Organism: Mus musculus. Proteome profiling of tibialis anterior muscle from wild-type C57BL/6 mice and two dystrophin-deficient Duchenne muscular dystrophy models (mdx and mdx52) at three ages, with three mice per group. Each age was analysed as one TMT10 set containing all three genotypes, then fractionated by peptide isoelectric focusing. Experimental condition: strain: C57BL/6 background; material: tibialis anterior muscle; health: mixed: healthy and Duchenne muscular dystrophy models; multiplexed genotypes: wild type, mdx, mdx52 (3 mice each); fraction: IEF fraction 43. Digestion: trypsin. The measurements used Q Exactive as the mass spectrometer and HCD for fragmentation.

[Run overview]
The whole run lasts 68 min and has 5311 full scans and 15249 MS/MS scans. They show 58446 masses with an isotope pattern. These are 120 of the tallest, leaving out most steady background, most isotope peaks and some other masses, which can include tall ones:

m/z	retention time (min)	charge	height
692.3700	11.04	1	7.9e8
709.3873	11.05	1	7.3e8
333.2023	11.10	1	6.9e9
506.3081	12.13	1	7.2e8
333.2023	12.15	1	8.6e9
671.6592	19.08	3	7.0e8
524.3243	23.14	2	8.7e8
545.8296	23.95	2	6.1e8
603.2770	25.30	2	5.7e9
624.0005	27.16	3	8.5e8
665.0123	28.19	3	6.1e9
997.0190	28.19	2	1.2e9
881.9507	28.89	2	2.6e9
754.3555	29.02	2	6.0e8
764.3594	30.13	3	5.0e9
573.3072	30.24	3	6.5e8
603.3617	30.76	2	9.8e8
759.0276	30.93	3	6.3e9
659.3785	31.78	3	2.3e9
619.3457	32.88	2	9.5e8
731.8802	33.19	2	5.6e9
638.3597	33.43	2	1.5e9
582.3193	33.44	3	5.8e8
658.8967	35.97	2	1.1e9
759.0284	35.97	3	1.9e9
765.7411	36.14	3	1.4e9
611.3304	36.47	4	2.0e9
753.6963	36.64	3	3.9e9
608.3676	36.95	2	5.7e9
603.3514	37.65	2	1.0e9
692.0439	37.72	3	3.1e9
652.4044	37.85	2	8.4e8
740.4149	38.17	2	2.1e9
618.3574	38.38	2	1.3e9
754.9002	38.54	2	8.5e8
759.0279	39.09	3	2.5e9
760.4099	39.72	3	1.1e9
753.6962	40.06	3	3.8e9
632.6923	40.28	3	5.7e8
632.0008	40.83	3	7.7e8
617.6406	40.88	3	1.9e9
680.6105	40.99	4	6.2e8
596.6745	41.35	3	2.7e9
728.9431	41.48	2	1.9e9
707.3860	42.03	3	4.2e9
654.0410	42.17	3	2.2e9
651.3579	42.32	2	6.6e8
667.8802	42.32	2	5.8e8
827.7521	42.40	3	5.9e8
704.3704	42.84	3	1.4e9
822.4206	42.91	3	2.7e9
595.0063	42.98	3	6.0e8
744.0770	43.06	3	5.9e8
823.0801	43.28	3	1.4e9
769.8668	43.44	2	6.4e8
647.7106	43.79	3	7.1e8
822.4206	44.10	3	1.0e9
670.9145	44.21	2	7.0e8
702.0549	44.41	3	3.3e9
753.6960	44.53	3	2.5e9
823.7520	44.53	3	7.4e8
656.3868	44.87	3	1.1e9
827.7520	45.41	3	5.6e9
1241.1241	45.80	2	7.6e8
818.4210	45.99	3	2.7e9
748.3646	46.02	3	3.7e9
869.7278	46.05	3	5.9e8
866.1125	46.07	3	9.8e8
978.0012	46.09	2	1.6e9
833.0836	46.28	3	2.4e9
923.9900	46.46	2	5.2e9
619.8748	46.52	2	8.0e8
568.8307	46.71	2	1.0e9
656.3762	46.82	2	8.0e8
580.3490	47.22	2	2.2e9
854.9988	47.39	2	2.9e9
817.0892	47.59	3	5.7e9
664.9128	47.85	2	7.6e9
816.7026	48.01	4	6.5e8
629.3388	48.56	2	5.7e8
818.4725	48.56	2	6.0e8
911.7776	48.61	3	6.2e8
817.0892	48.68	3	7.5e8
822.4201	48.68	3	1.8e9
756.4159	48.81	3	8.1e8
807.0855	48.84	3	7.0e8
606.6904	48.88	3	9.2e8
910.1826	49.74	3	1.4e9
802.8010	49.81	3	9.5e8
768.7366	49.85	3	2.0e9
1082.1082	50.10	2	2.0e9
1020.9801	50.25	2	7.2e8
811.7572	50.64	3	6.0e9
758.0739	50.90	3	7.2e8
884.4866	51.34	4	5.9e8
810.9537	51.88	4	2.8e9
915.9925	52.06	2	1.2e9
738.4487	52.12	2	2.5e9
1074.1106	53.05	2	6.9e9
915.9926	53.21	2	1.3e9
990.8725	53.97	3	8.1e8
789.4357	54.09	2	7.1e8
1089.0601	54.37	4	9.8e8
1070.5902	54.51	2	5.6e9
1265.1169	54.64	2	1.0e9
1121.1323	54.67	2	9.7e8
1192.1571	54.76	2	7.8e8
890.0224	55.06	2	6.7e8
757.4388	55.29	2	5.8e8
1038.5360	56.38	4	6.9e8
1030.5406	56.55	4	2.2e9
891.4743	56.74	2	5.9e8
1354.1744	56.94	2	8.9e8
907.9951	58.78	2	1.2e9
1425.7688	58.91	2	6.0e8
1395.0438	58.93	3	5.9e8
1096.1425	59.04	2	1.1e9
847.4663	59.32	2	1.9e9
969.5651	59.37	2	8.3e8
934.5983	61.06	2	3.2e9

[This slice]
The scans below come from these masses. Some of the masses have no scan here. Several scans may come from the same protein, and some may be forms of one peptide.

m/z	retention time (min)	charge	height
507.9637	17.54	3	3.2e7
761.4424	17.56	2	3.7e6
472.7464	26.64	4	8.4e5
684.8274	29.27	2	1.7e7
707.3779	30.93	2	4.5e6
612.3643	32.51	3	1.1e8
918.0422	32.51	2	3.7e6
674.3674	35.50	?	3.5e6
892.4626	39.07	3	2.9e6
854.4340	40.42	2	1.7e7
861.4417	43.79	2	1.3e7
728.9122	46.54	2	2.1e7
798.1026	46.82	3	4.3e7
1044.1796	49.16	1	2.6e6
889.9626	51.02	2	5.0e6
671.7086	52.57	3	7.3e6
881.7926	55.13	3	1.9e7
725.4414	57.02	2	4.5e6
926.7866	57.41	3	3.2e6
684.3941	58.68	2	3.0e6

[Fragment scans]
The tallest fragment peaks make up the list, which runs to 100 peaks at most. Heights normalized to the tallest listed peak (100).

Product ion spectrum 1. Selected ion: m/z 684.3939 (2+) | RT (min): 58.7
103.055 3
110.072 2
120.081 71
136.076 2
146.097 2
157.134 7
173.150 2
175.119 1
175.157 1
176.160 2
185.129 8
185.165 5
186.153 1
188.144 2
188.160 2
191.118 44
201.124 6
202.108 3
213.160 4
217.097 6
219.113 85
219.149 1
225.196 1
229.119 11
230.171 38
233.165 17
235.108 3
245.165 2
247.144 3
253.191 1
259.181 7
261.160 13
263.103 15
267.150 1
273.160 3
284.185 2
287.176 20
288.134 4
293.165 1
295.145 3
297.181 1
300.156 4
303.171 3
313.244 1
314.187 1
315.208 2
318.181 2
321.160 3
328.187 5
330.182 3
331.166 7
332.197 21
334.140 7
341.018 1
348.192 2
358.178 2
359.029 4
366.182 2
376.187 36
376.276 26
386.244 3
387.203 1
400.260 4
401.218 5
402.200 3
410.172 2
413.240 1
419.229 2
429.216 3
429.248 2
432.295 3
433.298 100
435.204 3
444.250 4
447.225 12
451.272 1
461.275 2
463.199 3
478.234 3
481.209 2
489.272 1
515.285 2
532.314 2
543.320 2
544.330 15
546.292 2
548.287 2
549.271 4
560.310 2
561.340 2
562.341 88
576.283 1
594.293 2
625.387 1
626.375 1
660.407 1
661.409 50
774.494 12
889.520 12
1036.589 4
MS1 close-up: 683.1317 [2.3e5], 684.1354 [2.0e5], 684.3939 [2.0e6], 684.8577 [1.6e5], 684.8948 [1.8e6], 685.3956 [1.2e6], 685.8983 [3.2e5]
Interpreted peaks:
120.081 immonium F
157.134 internal AL-CO
185.129 internal AL
185.165 internal LV-CO
191.118 a2+
201.124 internal DL-CO
213.160 internal LV
219.113 b2+
229.119 internal DL
230.171 tag ion
233.165 internal LF-CO
235.108 internal FD-CO
261.160 internal LF
263.103 internal FD
314.187 b3-H2O+
328.187 internal DLV
332.197 b3+
376.187 internal LFD
376.276 y1+
433.298 y2+
447.225 internal ALFD
489.272 internal LFDL
544.330 y3-H2O+
562.341 y3+
576.283 b5-H2O+
594.293 b5+
661.409 y4+
774.494 y5+
889.520 y6+
1036.589 y7+
Likeliest peptide: FALFDLVEGK[+229.1629] (99%)
Source protein: Myomesin-1 (Myom1, Q62234)

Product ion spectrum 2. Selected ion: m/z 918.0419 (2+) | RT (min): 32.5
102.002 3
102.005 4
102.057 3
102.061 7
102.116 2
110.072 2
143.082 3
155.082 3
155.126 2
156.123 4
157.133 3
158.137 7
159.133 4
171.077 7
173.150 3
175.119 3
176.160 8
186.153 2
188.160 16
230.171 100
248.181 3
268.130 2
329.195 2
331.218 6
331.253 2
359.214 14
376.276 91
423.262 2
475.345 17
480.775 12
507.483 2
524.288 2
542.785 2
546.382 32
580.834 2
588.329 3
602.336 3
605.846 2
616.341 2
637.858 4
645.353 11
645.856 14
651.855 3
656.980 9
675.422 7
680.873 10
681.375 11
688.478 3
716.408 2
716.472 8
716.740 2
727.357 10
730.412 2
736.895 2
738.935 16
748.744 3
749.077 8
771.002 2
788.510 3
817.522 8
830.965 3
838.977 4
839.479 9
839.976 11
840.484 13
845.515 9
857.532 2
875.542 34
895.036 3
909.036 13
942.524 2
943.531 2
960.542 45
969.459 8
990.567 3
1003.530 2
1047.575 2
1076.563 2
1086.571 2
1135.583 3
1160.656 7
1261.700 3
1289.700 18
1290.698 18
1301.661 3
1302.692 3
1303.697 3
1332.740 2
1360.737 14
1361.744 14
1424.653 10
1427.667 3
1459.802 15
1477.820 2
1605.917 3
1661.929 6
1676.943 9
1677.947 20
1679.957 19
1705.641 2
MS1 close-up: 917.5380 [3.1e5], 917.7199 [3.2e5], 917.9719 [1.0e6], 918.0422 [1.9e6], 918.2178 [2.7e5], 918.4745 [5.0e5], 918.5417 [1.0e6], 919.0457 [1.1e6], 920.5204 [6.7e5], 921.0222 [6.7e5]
Interpreted peaks:
230.171 tag ion
331.218 a1+
359.214 b1+
376.276 y1+
475.345 y2+
524.288 b5++
546.382 y3+
580.834 b6++
602.336 internal K[+229.1629]ED
645.353 b7++
645.856 b7++ 13C
675.422 y4+
680.873 b8++
681.375 b8++ 13C
688.478 a2+
716.472 b2+
730.412 b9++
738.935 y9++
788.510 y5+
817.522 a3+
845.515 b3+
857.532 y6-H2O+
875.542 y6+
909.036 parent-H2O++
942.524 b4-H2O+
943.531 b4-H2O+ 13C
960.542 b4+
990.567 y7+
1047.575 b5+
1160.656 b6+
1261.700 a7+
1289.700 b7+
1290.698 b7+ 13C
1332.740 a8+
1360.737 b8+
1361.744 b8+ 13C
1459.802 b9+
Likeliest peptide: [+229.1629]-EK[+229.1629]EDSLEAVK[+229.1629] (99%)
Source protein: CAP-Gly domain-containing linker protein 1 (Clip1, Q922J3)

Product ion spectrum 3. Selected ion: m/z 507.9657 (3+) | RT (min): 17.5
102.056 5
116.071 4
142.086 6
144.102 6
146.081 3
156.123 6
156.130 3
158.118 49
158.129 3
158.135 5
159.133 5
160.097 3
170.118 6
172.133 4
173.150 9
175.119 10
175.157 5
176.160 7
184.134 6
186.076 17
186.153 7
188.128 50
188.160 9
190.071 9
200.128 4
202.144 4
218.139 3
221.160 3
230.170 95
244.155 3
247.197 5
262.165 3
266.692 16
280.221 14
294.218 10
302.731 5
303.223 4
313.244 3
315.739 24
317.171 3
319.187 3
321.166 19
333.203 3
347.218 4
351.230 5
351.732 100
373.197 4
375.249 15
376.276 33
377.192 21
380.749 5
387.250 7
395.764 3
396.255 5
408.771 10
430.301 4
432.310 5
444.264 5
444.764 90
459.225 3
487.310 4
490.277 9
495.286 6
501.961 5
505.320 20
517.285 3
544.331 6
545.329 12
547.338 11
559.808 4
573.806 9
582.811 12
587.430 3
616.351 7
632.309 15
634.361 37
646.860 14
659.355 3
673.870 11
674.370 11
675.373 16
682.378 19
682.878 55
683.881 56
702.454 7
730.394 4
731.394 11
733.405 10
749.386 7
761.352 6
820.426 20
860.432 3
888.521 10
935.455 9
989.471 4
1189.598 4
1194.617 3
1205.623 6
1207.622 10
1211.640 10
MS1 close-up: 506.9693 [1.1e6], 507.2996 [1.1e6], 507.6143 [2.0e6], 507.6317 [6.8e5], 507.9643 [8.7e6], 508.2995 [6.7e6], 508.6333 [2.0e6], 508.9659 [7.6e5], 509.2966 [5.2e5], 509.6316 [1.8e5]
Interpreted peaks:
102.056 immonium E
230.170 tag ion
244.155 y2-H2O++
294.218 b1++
351.732 b2++
376.276 y1+
387.250 b3++
444.764 b4++
459.225 y6-H2O++
487.310 y2-H2O+
501.961 parent-H2O+++
505.320 y2+
573.806 b6++
587.430 b1+
616.351 y3-H2O+
634.361 y3+
702.454 b2+
749.386 y4+
820.426 y5+
888.521 b4+
935.455 y6+
Likeliest peptide: [+229.1629]-K[+229.1629]DADEEK[+229.1629] (99%)
Source protein: CAP-Gly domain-containing linker protein 1 (Clip1, Q922J3)

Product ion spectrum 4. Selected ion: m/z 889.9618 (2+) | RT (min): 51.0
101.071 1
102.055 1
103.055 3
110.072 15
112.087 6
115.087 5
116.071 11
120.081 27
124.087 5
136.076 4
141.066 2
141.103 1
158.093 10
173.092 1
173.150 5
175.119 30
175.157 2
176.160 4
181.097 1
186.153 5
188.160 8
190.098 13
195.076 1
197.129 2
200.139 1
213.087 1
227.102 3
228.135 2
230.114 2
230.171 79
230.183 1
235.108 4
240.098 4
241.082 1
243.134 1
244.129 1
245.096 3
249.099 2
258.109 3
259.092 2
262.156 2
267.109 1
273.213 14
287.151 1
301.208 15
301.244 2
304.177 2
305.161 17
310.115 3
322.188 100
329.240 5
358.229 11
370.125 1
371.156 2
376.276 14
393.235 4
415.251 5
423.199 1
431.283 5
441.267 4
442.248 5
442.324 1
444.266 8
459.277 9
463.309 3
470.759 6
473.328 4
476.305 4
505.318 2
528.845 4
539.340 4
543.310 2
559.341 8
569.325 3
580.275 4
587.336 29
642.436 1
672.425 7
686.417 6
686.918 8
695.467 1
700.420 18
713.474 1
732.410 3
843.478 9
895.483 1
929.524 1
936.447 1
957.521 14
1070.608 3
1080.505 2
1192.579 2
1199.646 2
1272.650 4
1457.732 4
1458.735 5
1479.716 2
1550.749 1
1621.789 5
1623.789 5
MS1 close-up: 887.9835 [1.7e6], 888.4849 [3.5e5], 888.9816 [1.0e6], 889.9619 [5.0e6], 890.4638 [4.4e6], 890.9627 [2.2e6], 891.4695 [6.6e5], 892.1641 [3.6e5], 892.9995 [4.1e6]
Interpreted peaks:
101.071 immonium Q
102.055 immonium E
112.087 immonium R-NH3
120.081 immonium F
158.093 y1-NH3+
175.119 y1+
200.139 internal NI-CO
228.135 internal NI
230.114 internal TQ
230.171 tag ion
240.098 internal E[+14.0157]N-H2O
241.082 internal E[+14.0157]D-H2O
243.134 internal IE
258.109 internal E[+14.0157]N
259.092 internal E[+14.0157]D
273.213 a1+
301.208 b1+
304.177 y2-H2O+
305.161 y2-NH3+
322.188 y2+
358.229 b2+
431.283 a3+
441.267 b3-H2O+
459.277 b3+
559.341 a4+
569.325 b4-H2O+
580.275 y4+
587.336 b4+
672.425 a5+
700.420 b5+
843.478 b6+
929.524 a7+
936.447 y7+
957.521 b7+
1070.608 b8+
1192.579 y9+
1199.646 b9+
1457.732 b11+
1458.735 b11+ 13C
Likeliest peptide: [+229.1629]-AGTQIE[+14.0157]NIEE[+14.0157]DFR (75%); else [+229.1629]-AGTQIE[+14.0157]NIEED[+14.0157]FR (15%)
Localization is not certain.
Source protein: Alpha-actinin-3 (Actn3, O88990) (or a close relative)

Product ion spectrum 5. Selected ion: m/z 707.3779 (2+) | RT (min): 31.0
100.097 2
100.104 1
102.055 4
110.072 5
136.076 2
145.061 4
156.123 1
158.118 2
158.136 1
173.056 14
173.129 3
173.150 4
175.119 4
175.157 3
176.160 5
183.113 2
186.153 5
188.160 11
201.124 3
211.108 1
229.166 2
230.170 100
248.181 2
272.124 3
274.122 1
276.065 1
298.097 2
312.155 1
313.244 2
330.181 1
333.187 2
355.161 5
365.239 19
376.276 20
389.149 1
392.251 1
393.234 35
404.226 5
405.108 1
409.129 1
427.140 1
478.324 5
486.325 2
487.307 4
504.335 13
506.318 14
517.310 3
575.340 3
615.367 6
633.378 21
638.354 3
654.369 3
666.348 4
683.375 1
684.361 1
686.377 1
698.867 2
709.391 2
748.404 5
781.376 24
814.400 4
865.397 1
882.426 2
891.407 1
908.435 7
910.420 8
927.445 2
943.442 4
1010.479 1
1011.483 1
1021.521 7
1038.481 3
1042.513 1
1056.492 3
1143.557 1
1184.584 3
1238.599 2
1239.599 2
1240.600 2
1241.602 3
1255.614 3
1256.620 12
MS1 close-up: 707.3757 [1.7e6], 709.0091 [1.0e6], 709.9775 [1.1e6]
Interpreted peaks:
102.055 immonium E
136.076 immonium Y
230.170 tag ion
274.122 internal LC[+57.0215]
276.065 internal C[+57.0215]D
365.239 a1+
376.276 y1+
389.149 internal LC[+57.0215]D
393.234 b1+
405.108 internal C[+57.0215]DE
478.324 a2+
486.325 y2-H2O+
487.307 y2-NH3+
504.335 y2+
506.318 b2+
615.367 y3-H2O+
633.378 y3+
638.354 a3+
666.348 b3+
698.867 parent-NH3++
748.404 y4+
781.376 b4+
882.426 a5+
891.407 y5-NH3+
908.435 y5+
910.420 b5+
1010.479 a6+
1021.521 y6+
1038.481 b6+
Likeliest peptide: [+229.1629]-YLC[+57.0215]DEQK[+229.1629] (99%)
Source protein: Eukaryotic translation initiation factor 4 gamma 1 (Eif4g1, Q6NZJ6)

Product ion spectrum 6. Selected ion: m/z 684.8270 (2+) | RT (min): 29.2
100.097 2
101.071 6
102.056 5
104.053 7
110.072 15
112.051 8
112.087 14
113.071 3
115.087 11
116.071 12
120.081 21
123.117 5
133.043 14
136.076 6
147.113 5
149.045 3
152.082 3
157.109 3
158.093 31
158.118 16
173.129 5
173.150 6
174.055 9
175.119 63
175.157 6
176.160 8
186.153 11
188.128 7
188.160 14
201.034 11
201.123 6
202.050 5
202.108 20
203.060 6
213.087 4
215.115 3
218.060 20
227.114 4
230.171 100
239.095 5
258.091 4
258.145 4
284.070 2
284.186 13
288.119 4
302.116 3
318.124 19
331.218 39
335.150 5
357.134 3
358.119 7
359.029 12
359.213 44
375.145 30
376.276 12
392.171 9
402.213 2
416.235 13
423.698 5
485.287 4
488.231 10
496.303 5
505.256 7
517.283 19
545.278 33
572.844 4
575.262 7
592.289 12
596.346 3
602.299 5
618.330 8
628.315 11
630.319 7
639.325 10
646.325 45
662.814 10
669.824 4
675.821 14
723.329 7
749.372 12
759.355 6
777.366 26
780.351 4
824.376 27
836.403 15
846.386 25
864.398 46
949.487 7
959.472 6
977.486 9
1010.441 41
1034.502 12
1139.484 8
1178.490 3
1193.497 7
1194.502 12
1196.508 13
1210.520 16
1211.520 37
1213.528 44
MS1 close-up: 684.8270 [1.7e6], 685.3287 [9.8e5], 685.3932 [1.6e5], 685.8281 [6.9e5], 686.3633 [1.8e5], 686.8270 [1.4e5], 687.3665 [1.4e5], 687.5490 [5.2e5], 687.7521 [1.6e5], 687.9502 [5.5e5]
Interpreted peaks:
102.056 immonium E
104.053 immonium M
112.087 immonium R-NH3
133.043 immonium C(cam)
157.109 y1-H2O+
158.093 y1-NH3+
173.129 internal SL-CO
175.119 y1+
201.123 internal SL
218.060 internal GC[+57.0215]
230.171 tag ion
258.145 internal SLG
288.119 internal GET
318.124 y2-NH3+
331.218 a1+
335.150 y2+
359.213 b1+
375.145 y3-NH3+
392.171 y3+
416.235 b2+
488.231 y4-NH3+
505.256 y4+
517.283 a3+
545.278 b3+
575.262 y5-NH3+
592.289 y5+
618.330 a4+
628.315 b4-H2O+
646.325 b4+
675.821 parent-H2O++
723.329 y6+
749.372 a5+
759.355 b5-H2O+
777.366 b5+
824.376 y7+
836.403 a6+
846.386 b6-H2O+
864.398 b6+
949.487 a7+
959.472 b7-H2O+
977.486 b7+
1010.441 y9+
1034.502 b8+
Likeliest peptide: [+229.1629]-EGETMSLGC[+57.0215]R (99%)
Source protein: Myomesin-1 (Myom1, Q62234)

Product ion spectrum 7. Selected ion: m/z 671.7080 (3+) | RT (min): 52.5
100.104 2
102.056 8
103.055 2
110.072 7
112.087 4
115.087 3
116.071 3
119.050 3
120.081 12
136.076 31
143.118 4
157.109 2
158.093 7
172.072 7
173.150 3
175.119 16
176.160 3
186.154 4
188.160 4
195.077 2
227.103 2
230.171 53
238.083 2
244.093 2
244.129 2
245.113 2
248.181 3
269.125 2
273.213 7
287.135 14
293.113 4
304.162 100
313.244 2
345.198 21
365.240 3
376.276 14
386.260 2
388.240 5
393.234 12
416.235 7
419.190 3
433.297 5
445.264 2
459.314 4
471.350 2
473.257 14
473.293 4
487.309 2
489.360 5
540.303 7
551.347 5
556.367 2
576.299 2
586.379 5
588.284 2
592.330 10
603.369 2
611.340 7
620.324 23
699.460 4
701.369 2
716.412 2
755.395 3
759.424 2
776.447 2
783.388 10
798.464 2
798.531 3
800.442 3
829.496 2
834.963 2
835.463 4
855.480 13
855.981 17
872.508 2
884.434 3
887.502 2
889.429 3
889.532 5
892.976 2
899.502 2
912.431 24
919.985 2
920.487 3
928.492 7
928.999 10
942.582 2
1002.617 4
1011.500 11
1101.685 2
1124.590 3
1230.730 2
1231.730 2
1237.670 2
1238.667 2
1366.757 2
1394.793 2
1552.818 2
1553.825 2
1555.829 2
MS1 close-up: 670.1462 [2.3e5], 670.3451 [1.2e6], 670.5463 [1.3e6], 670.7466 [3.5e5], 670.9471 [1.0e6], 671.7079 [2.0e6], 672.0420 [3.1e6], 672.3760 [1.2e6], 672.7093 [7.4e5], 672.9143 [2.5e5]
Interpreted peaks: no assignments
Likeliest peptide: unknown

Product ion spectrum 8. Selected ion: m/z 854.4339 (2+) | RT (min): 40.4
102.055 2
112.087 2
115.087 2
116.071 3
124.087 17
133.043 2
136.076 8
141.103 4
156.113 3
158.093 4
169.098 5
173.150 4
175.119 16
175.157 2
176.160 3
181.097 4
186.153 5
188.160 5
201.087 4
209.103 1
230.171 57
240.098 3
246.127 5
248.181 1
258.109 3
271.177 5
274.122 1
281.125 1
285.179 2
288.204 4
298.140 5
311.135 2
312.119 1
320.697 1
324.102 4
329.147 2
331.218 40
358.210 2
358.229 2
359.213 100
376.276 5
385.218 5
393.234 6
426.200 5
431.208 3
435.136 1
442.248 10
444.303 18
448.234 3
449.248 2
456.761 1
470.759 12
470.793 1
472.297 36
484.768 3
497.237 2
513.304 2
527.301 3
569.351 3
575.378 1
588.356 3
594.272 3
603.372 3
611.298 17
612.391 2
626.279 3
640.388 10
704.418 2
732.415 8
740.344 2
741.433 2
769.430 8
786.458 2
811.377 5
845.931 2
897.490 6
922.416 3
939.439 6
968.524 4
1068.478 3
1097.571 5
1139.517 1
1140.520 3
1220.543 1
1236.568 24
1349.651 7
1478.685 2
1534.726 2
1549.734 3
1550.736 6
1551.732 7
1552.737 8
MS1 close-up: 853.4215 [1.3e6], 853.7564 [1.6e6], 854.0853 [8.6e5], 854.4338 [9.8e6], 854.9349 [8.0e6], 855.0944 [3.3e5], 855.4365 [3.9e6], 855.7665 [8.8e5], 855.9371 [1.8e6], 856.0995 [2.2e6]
Interpreted peaks:
102.055 immonium E
112.087 immonium R-NH3
133.043 immonium C(cam)
136.076 immonium Y
141.103 internal PA-CO
158.093 y1-NH3+
169.098 internal PA
175.119 y1+
201.087 internal AE
230.171 tag ion
240.098 internal EQ-H2O
246.127 internal C[+57.0215]I-CO
258.109 internal EQ
271.177 y2-NH3+
274.122 internal C[+57.0215]I
288.204 y2+
298.140 internal PAE
311.135 internal AEQ-H2O
324.102 internal YC[+57.0215]
329.147 internal AEQ
331.218 a1+
359.213 b1+
426.200 internal PAEQ
431.208 y3-NH3+
444.303 a2+
448.234 y3+
472.297 b2+
497.237 internal PAEQA
569.351 b3+
594.272 y4-NH3+
611.298 y4+
612.391 a4+
626.279 internal PAEQAE
640.388 b4+
740.344 y5+
741.433 a5+
769.430 b5+
811.377 y6+
897.490 b6+
922.416 y7-NH3+
939.439 y7+
968.524 b7+
1068.478 y8+
1097.571 b8+
1139.517 y9+
1236.568 y10+
1349.651 y11+
Likeliest peptide: [+229.1629]-ELPAEQAEYC[+57.0215]IR (99%)
Source protein: Alpha-actinin-3 (Actn3, O88990)

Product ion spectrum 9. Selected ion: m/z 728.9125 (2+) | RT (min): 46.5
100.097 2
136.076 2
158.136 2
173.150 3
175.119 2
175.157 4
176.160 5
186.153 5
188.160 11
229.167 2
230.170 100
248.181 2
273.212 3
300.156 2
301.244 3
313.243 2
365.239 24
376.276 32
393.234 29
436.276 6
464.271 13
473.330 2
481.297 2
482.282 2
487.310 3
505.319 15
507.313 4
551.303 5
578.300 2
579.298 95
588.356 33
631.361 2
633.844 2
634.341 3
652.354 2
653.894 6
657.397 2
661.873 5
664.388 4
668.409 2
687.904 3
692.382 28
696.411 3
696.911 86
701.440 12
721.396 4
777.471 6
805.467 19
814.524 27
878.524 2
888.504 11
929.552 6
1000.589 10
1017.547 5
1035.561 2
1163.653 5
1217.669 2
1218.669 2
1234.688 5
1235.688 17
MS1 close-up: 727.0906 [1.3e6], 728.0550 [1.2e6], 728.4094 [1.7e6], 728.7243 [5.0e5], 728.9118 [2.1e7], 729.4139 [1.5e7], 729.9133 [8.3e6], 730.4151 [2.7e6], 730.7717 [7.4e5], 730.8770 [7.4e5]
Interpreted peaks:
136.076 immonium Y
230.170 tag ion
300.156 internal ADL
365.239 a1+
376.276 y1+
393.234 b1+
436.276 a2+
464.271 b2+
487.310 y2-H2O+
505.319 y2+
551.303 a3+
579.298 b3+
588.356 y3-CH4SO+
634.341 y3-H2O+
652.354 y3+
664.388 a4+
692.382 b4+
696.911 parent-CH4SO++
701.440 y4-CH4SO+
777.471 a5+
805.467 b5+
814.524 y5-CH4SO+
878.524 y5+
888.504 b6-CH4SO+
929.552 y6-CH4SO+
1000.589 y7-CH4SO+
1017.547 b7-CH4SO+
Likeliest peptide: [+229.1629]-YADLLM[+15.9949]EK[+229.1629] (99%)
Source protein: Cell division cycle 5-like protein (Cdc5l, Q6A068)

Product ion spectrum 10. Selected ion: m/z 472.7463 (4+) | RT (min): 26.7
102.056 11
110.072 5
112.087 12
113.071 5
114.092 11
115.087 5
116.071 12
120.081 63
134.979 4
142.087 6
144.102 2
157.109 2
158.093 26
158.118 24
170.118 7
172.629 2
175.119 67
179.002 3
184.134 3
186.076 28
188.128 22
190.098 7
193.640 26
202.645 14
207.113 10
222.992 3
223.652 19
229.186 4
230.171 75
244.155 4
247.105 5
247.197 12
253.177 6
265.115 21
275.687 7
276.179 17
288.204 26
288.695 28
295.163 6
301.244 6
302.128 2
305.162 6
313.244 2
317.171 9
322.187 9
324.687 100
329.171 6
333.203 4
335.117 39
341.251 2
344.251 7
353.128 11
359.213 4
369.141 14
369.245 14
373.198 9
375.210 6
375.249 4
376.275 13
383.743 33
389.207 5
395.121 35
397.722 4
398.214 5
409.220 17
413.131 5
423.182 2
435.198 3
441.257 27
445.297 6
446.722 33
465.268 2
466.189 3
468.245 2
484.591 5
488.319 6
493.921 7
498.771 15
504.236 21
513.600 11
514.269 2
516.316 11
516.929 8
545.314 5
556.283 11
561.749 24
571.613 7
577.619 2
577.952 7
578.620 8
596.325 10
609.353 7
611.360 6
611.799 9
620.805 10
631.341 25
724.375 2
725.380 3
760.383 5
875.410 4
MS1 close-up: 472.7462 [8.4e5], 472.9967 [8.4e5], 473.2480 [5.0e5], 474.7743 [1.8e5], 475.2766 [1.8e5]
Interpreted peaks:
102.056 immonium E
112.087 immonium R-NH3
120.081 immonium F
157.109 y1-H2O+
158.093 y1-NH3+
175.119 y1+
193.640 b1++
230.171 tag ion
305.162 y2-NH3+
322.187 y2+
324.687 b3++
383.743 y4++
389.207 b4++
409.220 y3+
441.257 y5++
445.297 internal K[+229.1629]S
446.722 b5++
468.245 parent-H2O++++
493.921 b8+++
498.771 y6++
504.236 b6++
516.316 b2-NH3+
556.283 y7++
561.749 b7++
611.799 y8-H2O++
620.805 y8++
631.341 b3-NH3+
760.383 b4-NH3+
875.410 b5-NH3+
Likeliest peptide: [+229.1629]-RFDEDDDK[+229.1629]SFR (99%)
Source protein: Liprin-alpha 1 (Ppfia1, B8QI33)

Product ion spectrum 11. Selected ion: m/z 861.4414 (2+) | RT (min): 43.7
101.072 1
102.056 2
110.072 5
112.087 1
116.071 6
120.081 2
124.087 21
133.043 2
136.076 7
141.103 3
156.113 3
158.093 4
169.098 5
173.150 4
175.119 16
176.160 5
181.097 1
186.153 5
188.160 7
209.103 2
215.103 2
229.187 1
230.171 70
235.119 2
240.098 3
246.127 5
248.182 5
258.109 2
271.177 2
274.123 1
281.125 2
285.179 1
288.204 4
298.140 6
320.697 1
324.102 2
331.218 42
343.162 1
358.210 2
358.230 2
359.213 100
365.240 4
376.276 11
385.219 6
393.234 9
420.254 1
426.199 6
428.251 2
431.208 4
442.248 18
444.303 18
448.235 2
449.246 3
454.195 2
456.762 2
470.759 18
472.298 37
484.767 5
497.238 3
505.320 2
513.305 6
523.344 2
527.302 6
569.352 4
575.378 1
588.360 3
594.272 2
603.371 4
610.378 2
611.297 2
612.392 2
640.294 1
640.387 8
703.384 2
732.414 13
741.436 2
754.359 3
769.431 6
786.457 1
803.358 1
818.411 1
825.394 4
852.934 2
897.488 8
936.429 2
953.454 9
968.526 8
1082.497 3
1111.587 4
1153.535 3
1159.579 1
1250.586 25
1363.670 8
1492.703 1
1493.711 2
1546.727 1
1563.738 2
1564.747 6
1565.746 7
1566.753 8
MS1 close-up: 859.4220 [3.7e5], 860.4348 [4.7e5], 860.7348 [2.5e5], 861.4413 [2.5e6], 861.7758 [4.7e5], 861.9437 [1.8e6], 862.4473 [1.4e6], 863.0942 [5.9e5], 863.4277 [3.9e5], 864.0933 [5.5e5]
Compared with scan 8, the neutral mass is about 14.02 Da heavier. The peaks in common include scan 8's b4+, b5+, b6+, b7+, y1+, y2+, y3+ and y4+. Shifted by that mass: that scan's b8+ to 1111.587, y5+ to 754.359, y6+ to 825.394, y7+ to 953.454, y8+ to 1082.497.
Interpreted peaks:
101.072 immonium Q
102.056 immonium E
112.087 immonium R-NH3
133.043 immonium C(cam)
136.076 immonium Y
141.103 internal PA-CO
158.093 y1-NH3+
169.098 internal PA
175.119 y1+
215.103 internal AE[+14.0157]
230.171 tag ion
240.098 internal EQ-H2O
246.127 internal C[+57.0215]I-CO
258.109 internal EQ
271.177 y2-NH3+
274.123 internal C[+57.0215]I
288.204 y2+
298.140 internal PAE
324.102 internal YC[+57.0215]
331.218 a1+
343.162 internal QAE[+14.0157]
359.213 b1+
426.199 internal PAEQ
431.208 y3-NH3+
444.303 a2+
448.235 y3+
472.298 b2+
497.238 internal PAEQA
569.352 b3+
594.272 y4-NH3+
611.297 y4+
612.392 a4+
640.294 internal PAEQAE[+14.0157]
640.387 b4+
741.436 a5+
754.359 y5+
769.431 b5+
825.394 y6+
852.934 parent-NH3++
897.488 b6+
936.429 y7-NH3+
953.454 y7+
968.526 b7+
1082.497 y8+
1111.587 b8+
1153.535 y9+
1250.586 y10+
1363.670 y11+
Likeliest peptide: [+229.1629]-ELPAEQAE[+14.0157]YC[+57.0215]IR (90%)
Source protein: Alpha-actinin-3 (Actn3, O88990)

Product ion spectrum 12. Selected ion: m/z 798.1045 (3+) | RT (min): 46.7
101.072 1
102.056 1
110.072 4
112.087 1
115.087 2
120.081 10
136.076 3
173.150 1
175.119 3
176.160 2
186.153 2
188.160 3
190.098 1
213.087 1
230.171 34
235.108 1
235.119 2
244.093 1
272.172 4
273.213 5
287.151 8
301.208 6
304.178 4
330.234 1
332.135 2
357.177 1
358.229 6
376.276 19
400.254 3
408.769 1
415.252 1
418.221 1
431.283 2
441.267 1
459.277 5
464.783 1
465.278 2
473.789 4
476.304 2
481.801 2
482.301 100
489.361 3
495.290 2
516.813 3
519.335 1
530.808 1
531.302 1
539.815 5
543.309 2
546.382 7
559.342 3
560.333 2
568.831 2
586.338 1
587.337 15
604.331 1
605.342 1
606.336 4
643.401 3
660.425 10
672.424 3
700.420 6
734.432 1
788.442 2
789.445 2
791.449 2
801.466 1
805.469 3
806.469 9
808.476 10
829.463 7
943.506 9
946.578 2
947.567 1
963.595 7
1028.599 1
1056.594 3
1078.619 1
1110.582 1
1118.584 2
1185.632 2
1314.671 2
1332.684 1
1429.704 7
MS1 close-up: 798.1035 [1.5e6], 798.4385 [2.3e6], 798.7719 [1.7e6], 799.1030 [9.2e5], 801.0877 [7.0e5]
Interpreted peaks:
101.072 immonium Q
102.056 immonium E
112.087 immonium R-NH3
120.081 immonium F
230.171 tag ion
244.093 internal EN
273.213 a1+
301.208 b1+
304.178 internal FR
330.234 a2+
357.177 internal IEN
358.229 b2+
376.276 y1+
400.254 y5-NH3++
408.769 y5++
418.221 internal FRN
431.283 a3+
441.267 b3-H2O+
459.277 b3+
473.789 y6-NH3++
482.301 y6++
489.361 y2+
530.808 y7-H2O++
531.302 y7-NH3++
539.815 y7++
546.382 y3+
559.342 a4+
587.337 b4+
604.331 y8++
643.401 y4-NH3+
660.425 y4+
672.424 a5+
700.420 b5+
801.466 a6+
829.463 b6+
943.506 b7+
946.578 y6-NH3+
963.595 y6+
1028.599 a8+
1056.594 b8+
1078.619 y7+
1185.632 b9+
1314.671 b10+
1429.704 b11+
Likeliest peptide: [+229.1629]-AGTQIENIEEDFRNGLK[+229.1629] (99%)
Source protein: Alpha-actinin-3 (Actn3, O88990) (or a close relative)

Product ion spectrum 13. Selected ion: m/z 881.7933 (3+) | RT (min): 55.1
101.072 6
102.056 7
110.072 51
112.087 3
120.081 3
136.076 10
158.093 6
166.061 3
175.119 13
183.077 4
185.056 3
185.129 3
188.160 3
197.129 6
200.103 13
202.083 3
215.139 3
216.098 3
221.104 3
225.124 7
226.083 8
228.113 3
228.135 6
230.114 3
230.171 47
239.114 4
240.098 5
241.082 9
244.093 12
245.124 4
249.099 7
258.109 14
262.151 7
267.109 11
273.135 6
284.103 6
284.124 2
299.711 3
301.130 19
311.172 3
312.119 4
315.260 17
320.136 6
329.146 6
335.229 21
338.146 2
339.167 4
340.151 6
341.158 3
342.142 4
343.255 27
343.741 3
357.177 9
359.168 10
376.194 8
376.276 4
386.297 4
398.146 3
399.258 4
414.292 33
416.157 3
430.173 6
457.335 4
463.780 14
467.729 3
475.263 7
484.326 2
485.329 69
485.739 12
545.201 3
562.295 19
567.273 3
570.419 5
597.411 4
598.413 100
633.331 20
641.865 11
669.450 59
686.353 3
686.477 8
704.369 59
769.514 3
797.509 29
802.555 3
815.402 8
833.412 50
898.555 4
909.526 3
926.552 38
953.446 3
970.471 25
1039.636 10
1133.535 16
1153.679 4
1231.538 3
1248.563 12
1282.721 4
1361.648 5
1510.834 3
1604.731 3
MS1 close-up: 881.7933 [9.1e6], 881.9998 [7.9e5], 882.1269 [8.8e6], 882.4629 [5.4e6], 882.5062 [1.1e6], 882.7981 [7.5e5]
Interpreted peaks:
101.072 immonium Q
102.056 immonium E
110.072 immonium H
112.087 immonium R-NH3
136.076 immonium Y
158.093 y1-NH3+
175.119 y1+
185.129 internal AL
200.103 internal AQ
202.083 internal NS
216.098 internal NE-CO
226.083 internal NE-H2O
228.135 internal LN
230.114 internal AAS
230.171 tag ion
239.114 internal HE-CO
240.098 internal QE-H2O
244.093 internal NE
245.124 y2-NH3+
249.099 internal HE-H2O
258.109 internal QE
262.151 y2+
267.109 internal HE
273.135 y5-NH3++
301.130 internal YH
315.260 a1+
320.136 internal HEA-H2O
329.146 internal AQE
338.146 internal HEA
339.167 internal ELN-H2O
343.255 b1+
357.177 internal ELN
359.168 y3-NH3+
376.194 y3+
386.297 a2+
414.292 b2+
416.157 internal DYH
430.173 internal YHE
457.335 a3+
475.263 y4+
485.329 b3+
485.739 y9++
545.201 internal DYHE
562.295 y5+
567.273 y10++
570.419 a4+
598.413 b4+
633.331 y6+
669.450 b5+
686.353 y7-H2O+
704.369 y7+
769.514 a6+
797.509 b6+
815.402 y8-H2O+
833.412 y8+
898.555 a7+
909.526 b7-NH3+
926.552 b7+
953.446 y9-NH3+
970.471 y9+
1039.636 b8+
1133.535 y10+
1153.679 b9+
1231.538 y11-NH3+
1248.563 y11+
1282.721 b10+
1361.648 y12+
1510.834 b12+
1604.731 y14+
Likeliest peptide: [+229.1629]-IAALAQELNELDYHEAASVNSR (99%)
Source protein: Alpha-actinin-3 (Actn3, O88990)

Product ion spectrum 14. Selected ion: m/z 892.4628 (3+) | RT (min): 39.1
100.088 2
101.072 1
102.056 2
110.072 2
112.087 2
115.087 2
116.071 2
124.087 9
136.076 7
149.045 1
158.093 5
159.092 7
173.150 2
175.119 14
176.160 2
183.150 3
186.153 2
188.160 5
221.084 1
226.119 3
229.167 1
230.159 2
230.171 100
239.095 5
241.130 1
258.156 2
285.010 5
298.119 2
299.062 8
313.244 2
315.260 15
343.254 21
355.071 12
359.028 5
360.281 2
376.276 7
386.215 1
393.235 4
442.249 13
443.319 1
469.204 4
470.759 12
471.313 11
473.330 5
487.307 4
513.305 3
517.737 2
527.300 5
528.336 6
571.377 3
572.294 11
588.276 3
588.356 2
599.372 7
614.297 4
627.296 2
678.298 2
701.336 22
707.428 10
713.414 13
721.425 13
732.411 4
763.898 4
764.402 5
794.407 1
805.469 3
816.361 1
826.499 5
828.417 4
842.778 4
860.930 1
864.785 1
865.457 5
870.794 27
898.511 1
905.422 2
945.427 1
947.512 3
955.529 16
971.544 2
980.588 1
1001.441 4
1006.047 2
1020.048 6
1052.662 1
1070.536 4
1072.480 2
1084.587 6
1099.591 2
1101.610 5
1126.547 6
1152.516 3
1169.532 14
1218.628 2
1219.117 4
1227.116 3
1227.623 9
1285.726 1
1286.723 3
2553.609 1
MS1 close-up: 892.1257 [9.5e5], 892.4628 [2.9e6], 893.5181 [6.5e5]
Interpreted peaks:
101.072 immonium Q
102.056 immonium E
112.087 immonium R-NH3
158.093 y1-NH3+
159.092 immonium W
175.119 y1+
226.119 internal PAG
230.171 tag ion
258.156 y2-CH4SO+
315.260 a1+
343.254 b1+
386.215 y3-CH4SO+
443.319 a2+
469.204 internal PAGGAD
471.313 b2+
528.336 b3+
571.377 a4+
572.294 y4-CH4SO+
599.372 b4+
701.336 y5-CH4SO+
713.414 b5+
721.425 b9++
805.469 b11++
816.361 y6-CH4SO+
826.499 b6+
870.794 parent-CH4SO+++
1001.441 y9-CH4SO+
1020.048 b16++
1072.480 y10-CH4SO+
1084.587 b8+
1169.532 y11-CH4SO+
Likeliest peptide: [+229.1629]-IQGANLEEK[+229.1629]PAGGADEWQM[+15.9949]R isolated at M+1 (65%); else [+229.1629]-IQGANLEEK[+229.1629]PAGGADEW[+15.9949]QMR isolated at M+1 (30%)
Localization is not certain.
Source protein: Myosin XVIIIb (Myo18b, E9PV66)

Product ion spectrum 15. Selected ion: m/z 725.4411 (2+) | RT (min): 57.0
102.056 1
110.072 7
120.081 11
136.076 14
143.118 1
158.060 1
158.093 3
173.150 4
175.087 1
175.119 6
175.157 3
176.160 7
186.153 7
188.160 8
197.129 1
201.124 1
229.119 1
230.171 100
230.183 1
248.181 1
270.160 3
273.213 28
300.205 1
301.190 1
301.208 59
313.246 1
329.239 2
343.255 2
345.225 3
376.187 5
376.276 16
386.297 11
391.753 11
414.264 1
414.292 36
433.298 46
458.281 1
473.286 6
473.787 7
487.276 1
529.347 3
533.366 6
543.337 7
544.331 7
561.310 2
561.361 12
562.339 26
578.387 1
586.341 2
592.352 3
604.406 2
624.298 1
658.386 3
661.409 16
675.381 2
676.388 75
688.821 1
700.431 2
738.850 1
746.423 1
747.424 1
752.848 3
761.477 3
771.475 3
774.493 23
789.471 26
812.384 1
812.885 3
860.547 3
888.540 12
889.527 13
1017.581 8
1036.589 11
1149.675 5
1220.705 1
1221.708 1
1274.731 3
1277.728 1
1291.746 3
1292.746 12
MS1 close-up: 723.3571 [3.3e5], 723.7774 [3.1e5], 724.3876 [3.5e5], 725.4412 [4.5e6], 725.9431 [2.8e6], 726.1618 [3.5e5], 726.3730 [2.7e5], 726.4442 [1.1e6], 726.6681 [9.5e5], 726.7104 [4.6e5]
Compared with scan 1, the neutral mass is about 82.09 Da heavier. Shared peaks include that scan's y1+, y2+, y3+, y4+, y5+, y6+ and y7+. Shifted by that mass: that scan's b2+ to 301.208 (b1+ here), b3+ to 414.292 (b2+ here), b5+ to 676.388 (b4+ here).
Interpreted peaks:
102.056 immonium E
120.081 immonium F
201.124 internal DL-CO
229.119 internal DL
230.171 tag ion
273.213 a1+
301.208 b1+
376.187 internal LFD
376.276 y1+
386.297 a2+
414.292 b2+
433.298 y2+
533.366 a3+
544.331 y3-H2O+
561.361 b3+
562.339 y3+
661.409 y4+
676.388 b4+
761.477 a5+
774.493 y5+
789.471 b5+
860.547 a6+
888.540 b6+
889.527 y6+
1017.581 b7+
1036.589 y7+
1149.675 y8+
Likeliest peptide: [+229.1629]-ALFDLVEGK[+229.1629] (99%)
Source protein: Myomesin-1 (Myom1, Q62234)

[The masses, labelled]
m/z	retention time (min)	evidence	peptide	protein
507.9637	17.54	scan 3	[+229.1629]-K[+229.1629]DADEEK[+229.1629]	Clip1
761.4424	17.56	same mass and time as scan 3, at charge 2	[+229.1629]-K[+229.1629]DADEEK[+229.1629]	Clip1
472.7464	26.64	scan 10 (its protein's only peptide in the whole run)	[+229.1629]-RFDEDDDK[+229.1629]SFR	Ppfia1 (rests on one peptide)
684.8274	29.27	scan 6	[+229.1629]-EGETMSLGC[+57.0215]R	Myom1
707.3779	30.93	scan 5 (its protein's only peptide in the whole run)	[+229.1629]-YLC[+57.0215]DEQK[+229.1629]	Eif4g1 (rests on one peptide)
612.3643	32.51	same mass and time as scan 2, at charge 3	[+229.1629]-EK[+229.1629]EDSLEAVK[+229.1629]	Clip1
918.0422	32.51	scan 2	[+229.1629]-EK[+229.1629]EDSLEAVK[+229.1629]	Clip1
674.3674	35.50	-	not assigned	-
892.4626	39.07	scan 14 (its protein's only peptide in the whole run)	[+229.1629]-IQGANLEEK[+229.1629]PAGGADEWQM[+15.9949]R isolated at M+1 (site uncertain)	Myo18b (rests on one peptide)
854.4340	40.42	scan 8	[+229.1629]-ELPAEQAEYC[+57.0215]IR	Actn3
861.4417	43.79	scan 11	[+229.1629]-ELPAEQAE[+14.0157]YC[+57.0215]IR	Actn3
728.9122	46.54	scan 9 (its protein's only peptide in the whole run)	[+229.1629]-YADLLM[+15.9949]EK[+229.1629]	Cdc5l (rests on one peptide)
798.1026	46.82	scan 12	[+229.1629]-AGTQIENIEEDFRNGLK[+229.1629]	Actn3 (or a close relative)
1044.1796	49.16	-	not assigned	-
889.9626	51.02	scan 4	[+229.1629]-AGTQIE[+14.0157]NIEE[+14.0157]DFR (site uncertain)	Actn3 (or a close relative)
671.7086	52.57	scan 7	not assigned	-
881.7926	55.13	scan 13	[+229.1629]-IAALAQELNELDYHEAASVNSR	Actn3
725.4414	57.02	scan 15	[+229.1629]-ALFDLVEGK[+229.1629]	Myom1
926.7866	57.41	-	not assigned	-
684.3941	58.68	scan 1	FALFDLVEGK[+229.1629]	Myom1

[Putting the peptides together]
- Scans 1, 6 and 15: 3 peptides of Myomesin-1 (Myom1, Q62234). These scans cover residues 398-407 and 677-686 of its 1667 residues.
- Scans 2 and 3: 2 peptides of CAP-Gly domain-containing linker protein 1 (Clip1, Q922J3). These scans cover residues 658-667 and 1175-1181 of its 1391 residues.
- Scans 4, 8, 11, 12 and 13: 4 peptides of Alpha-actinin-3 (Actn3, O88990). These scans cover residues 61-77, 467-488 and 859-870 of its 900 residues. 2 of the peptides could also come from a close relative.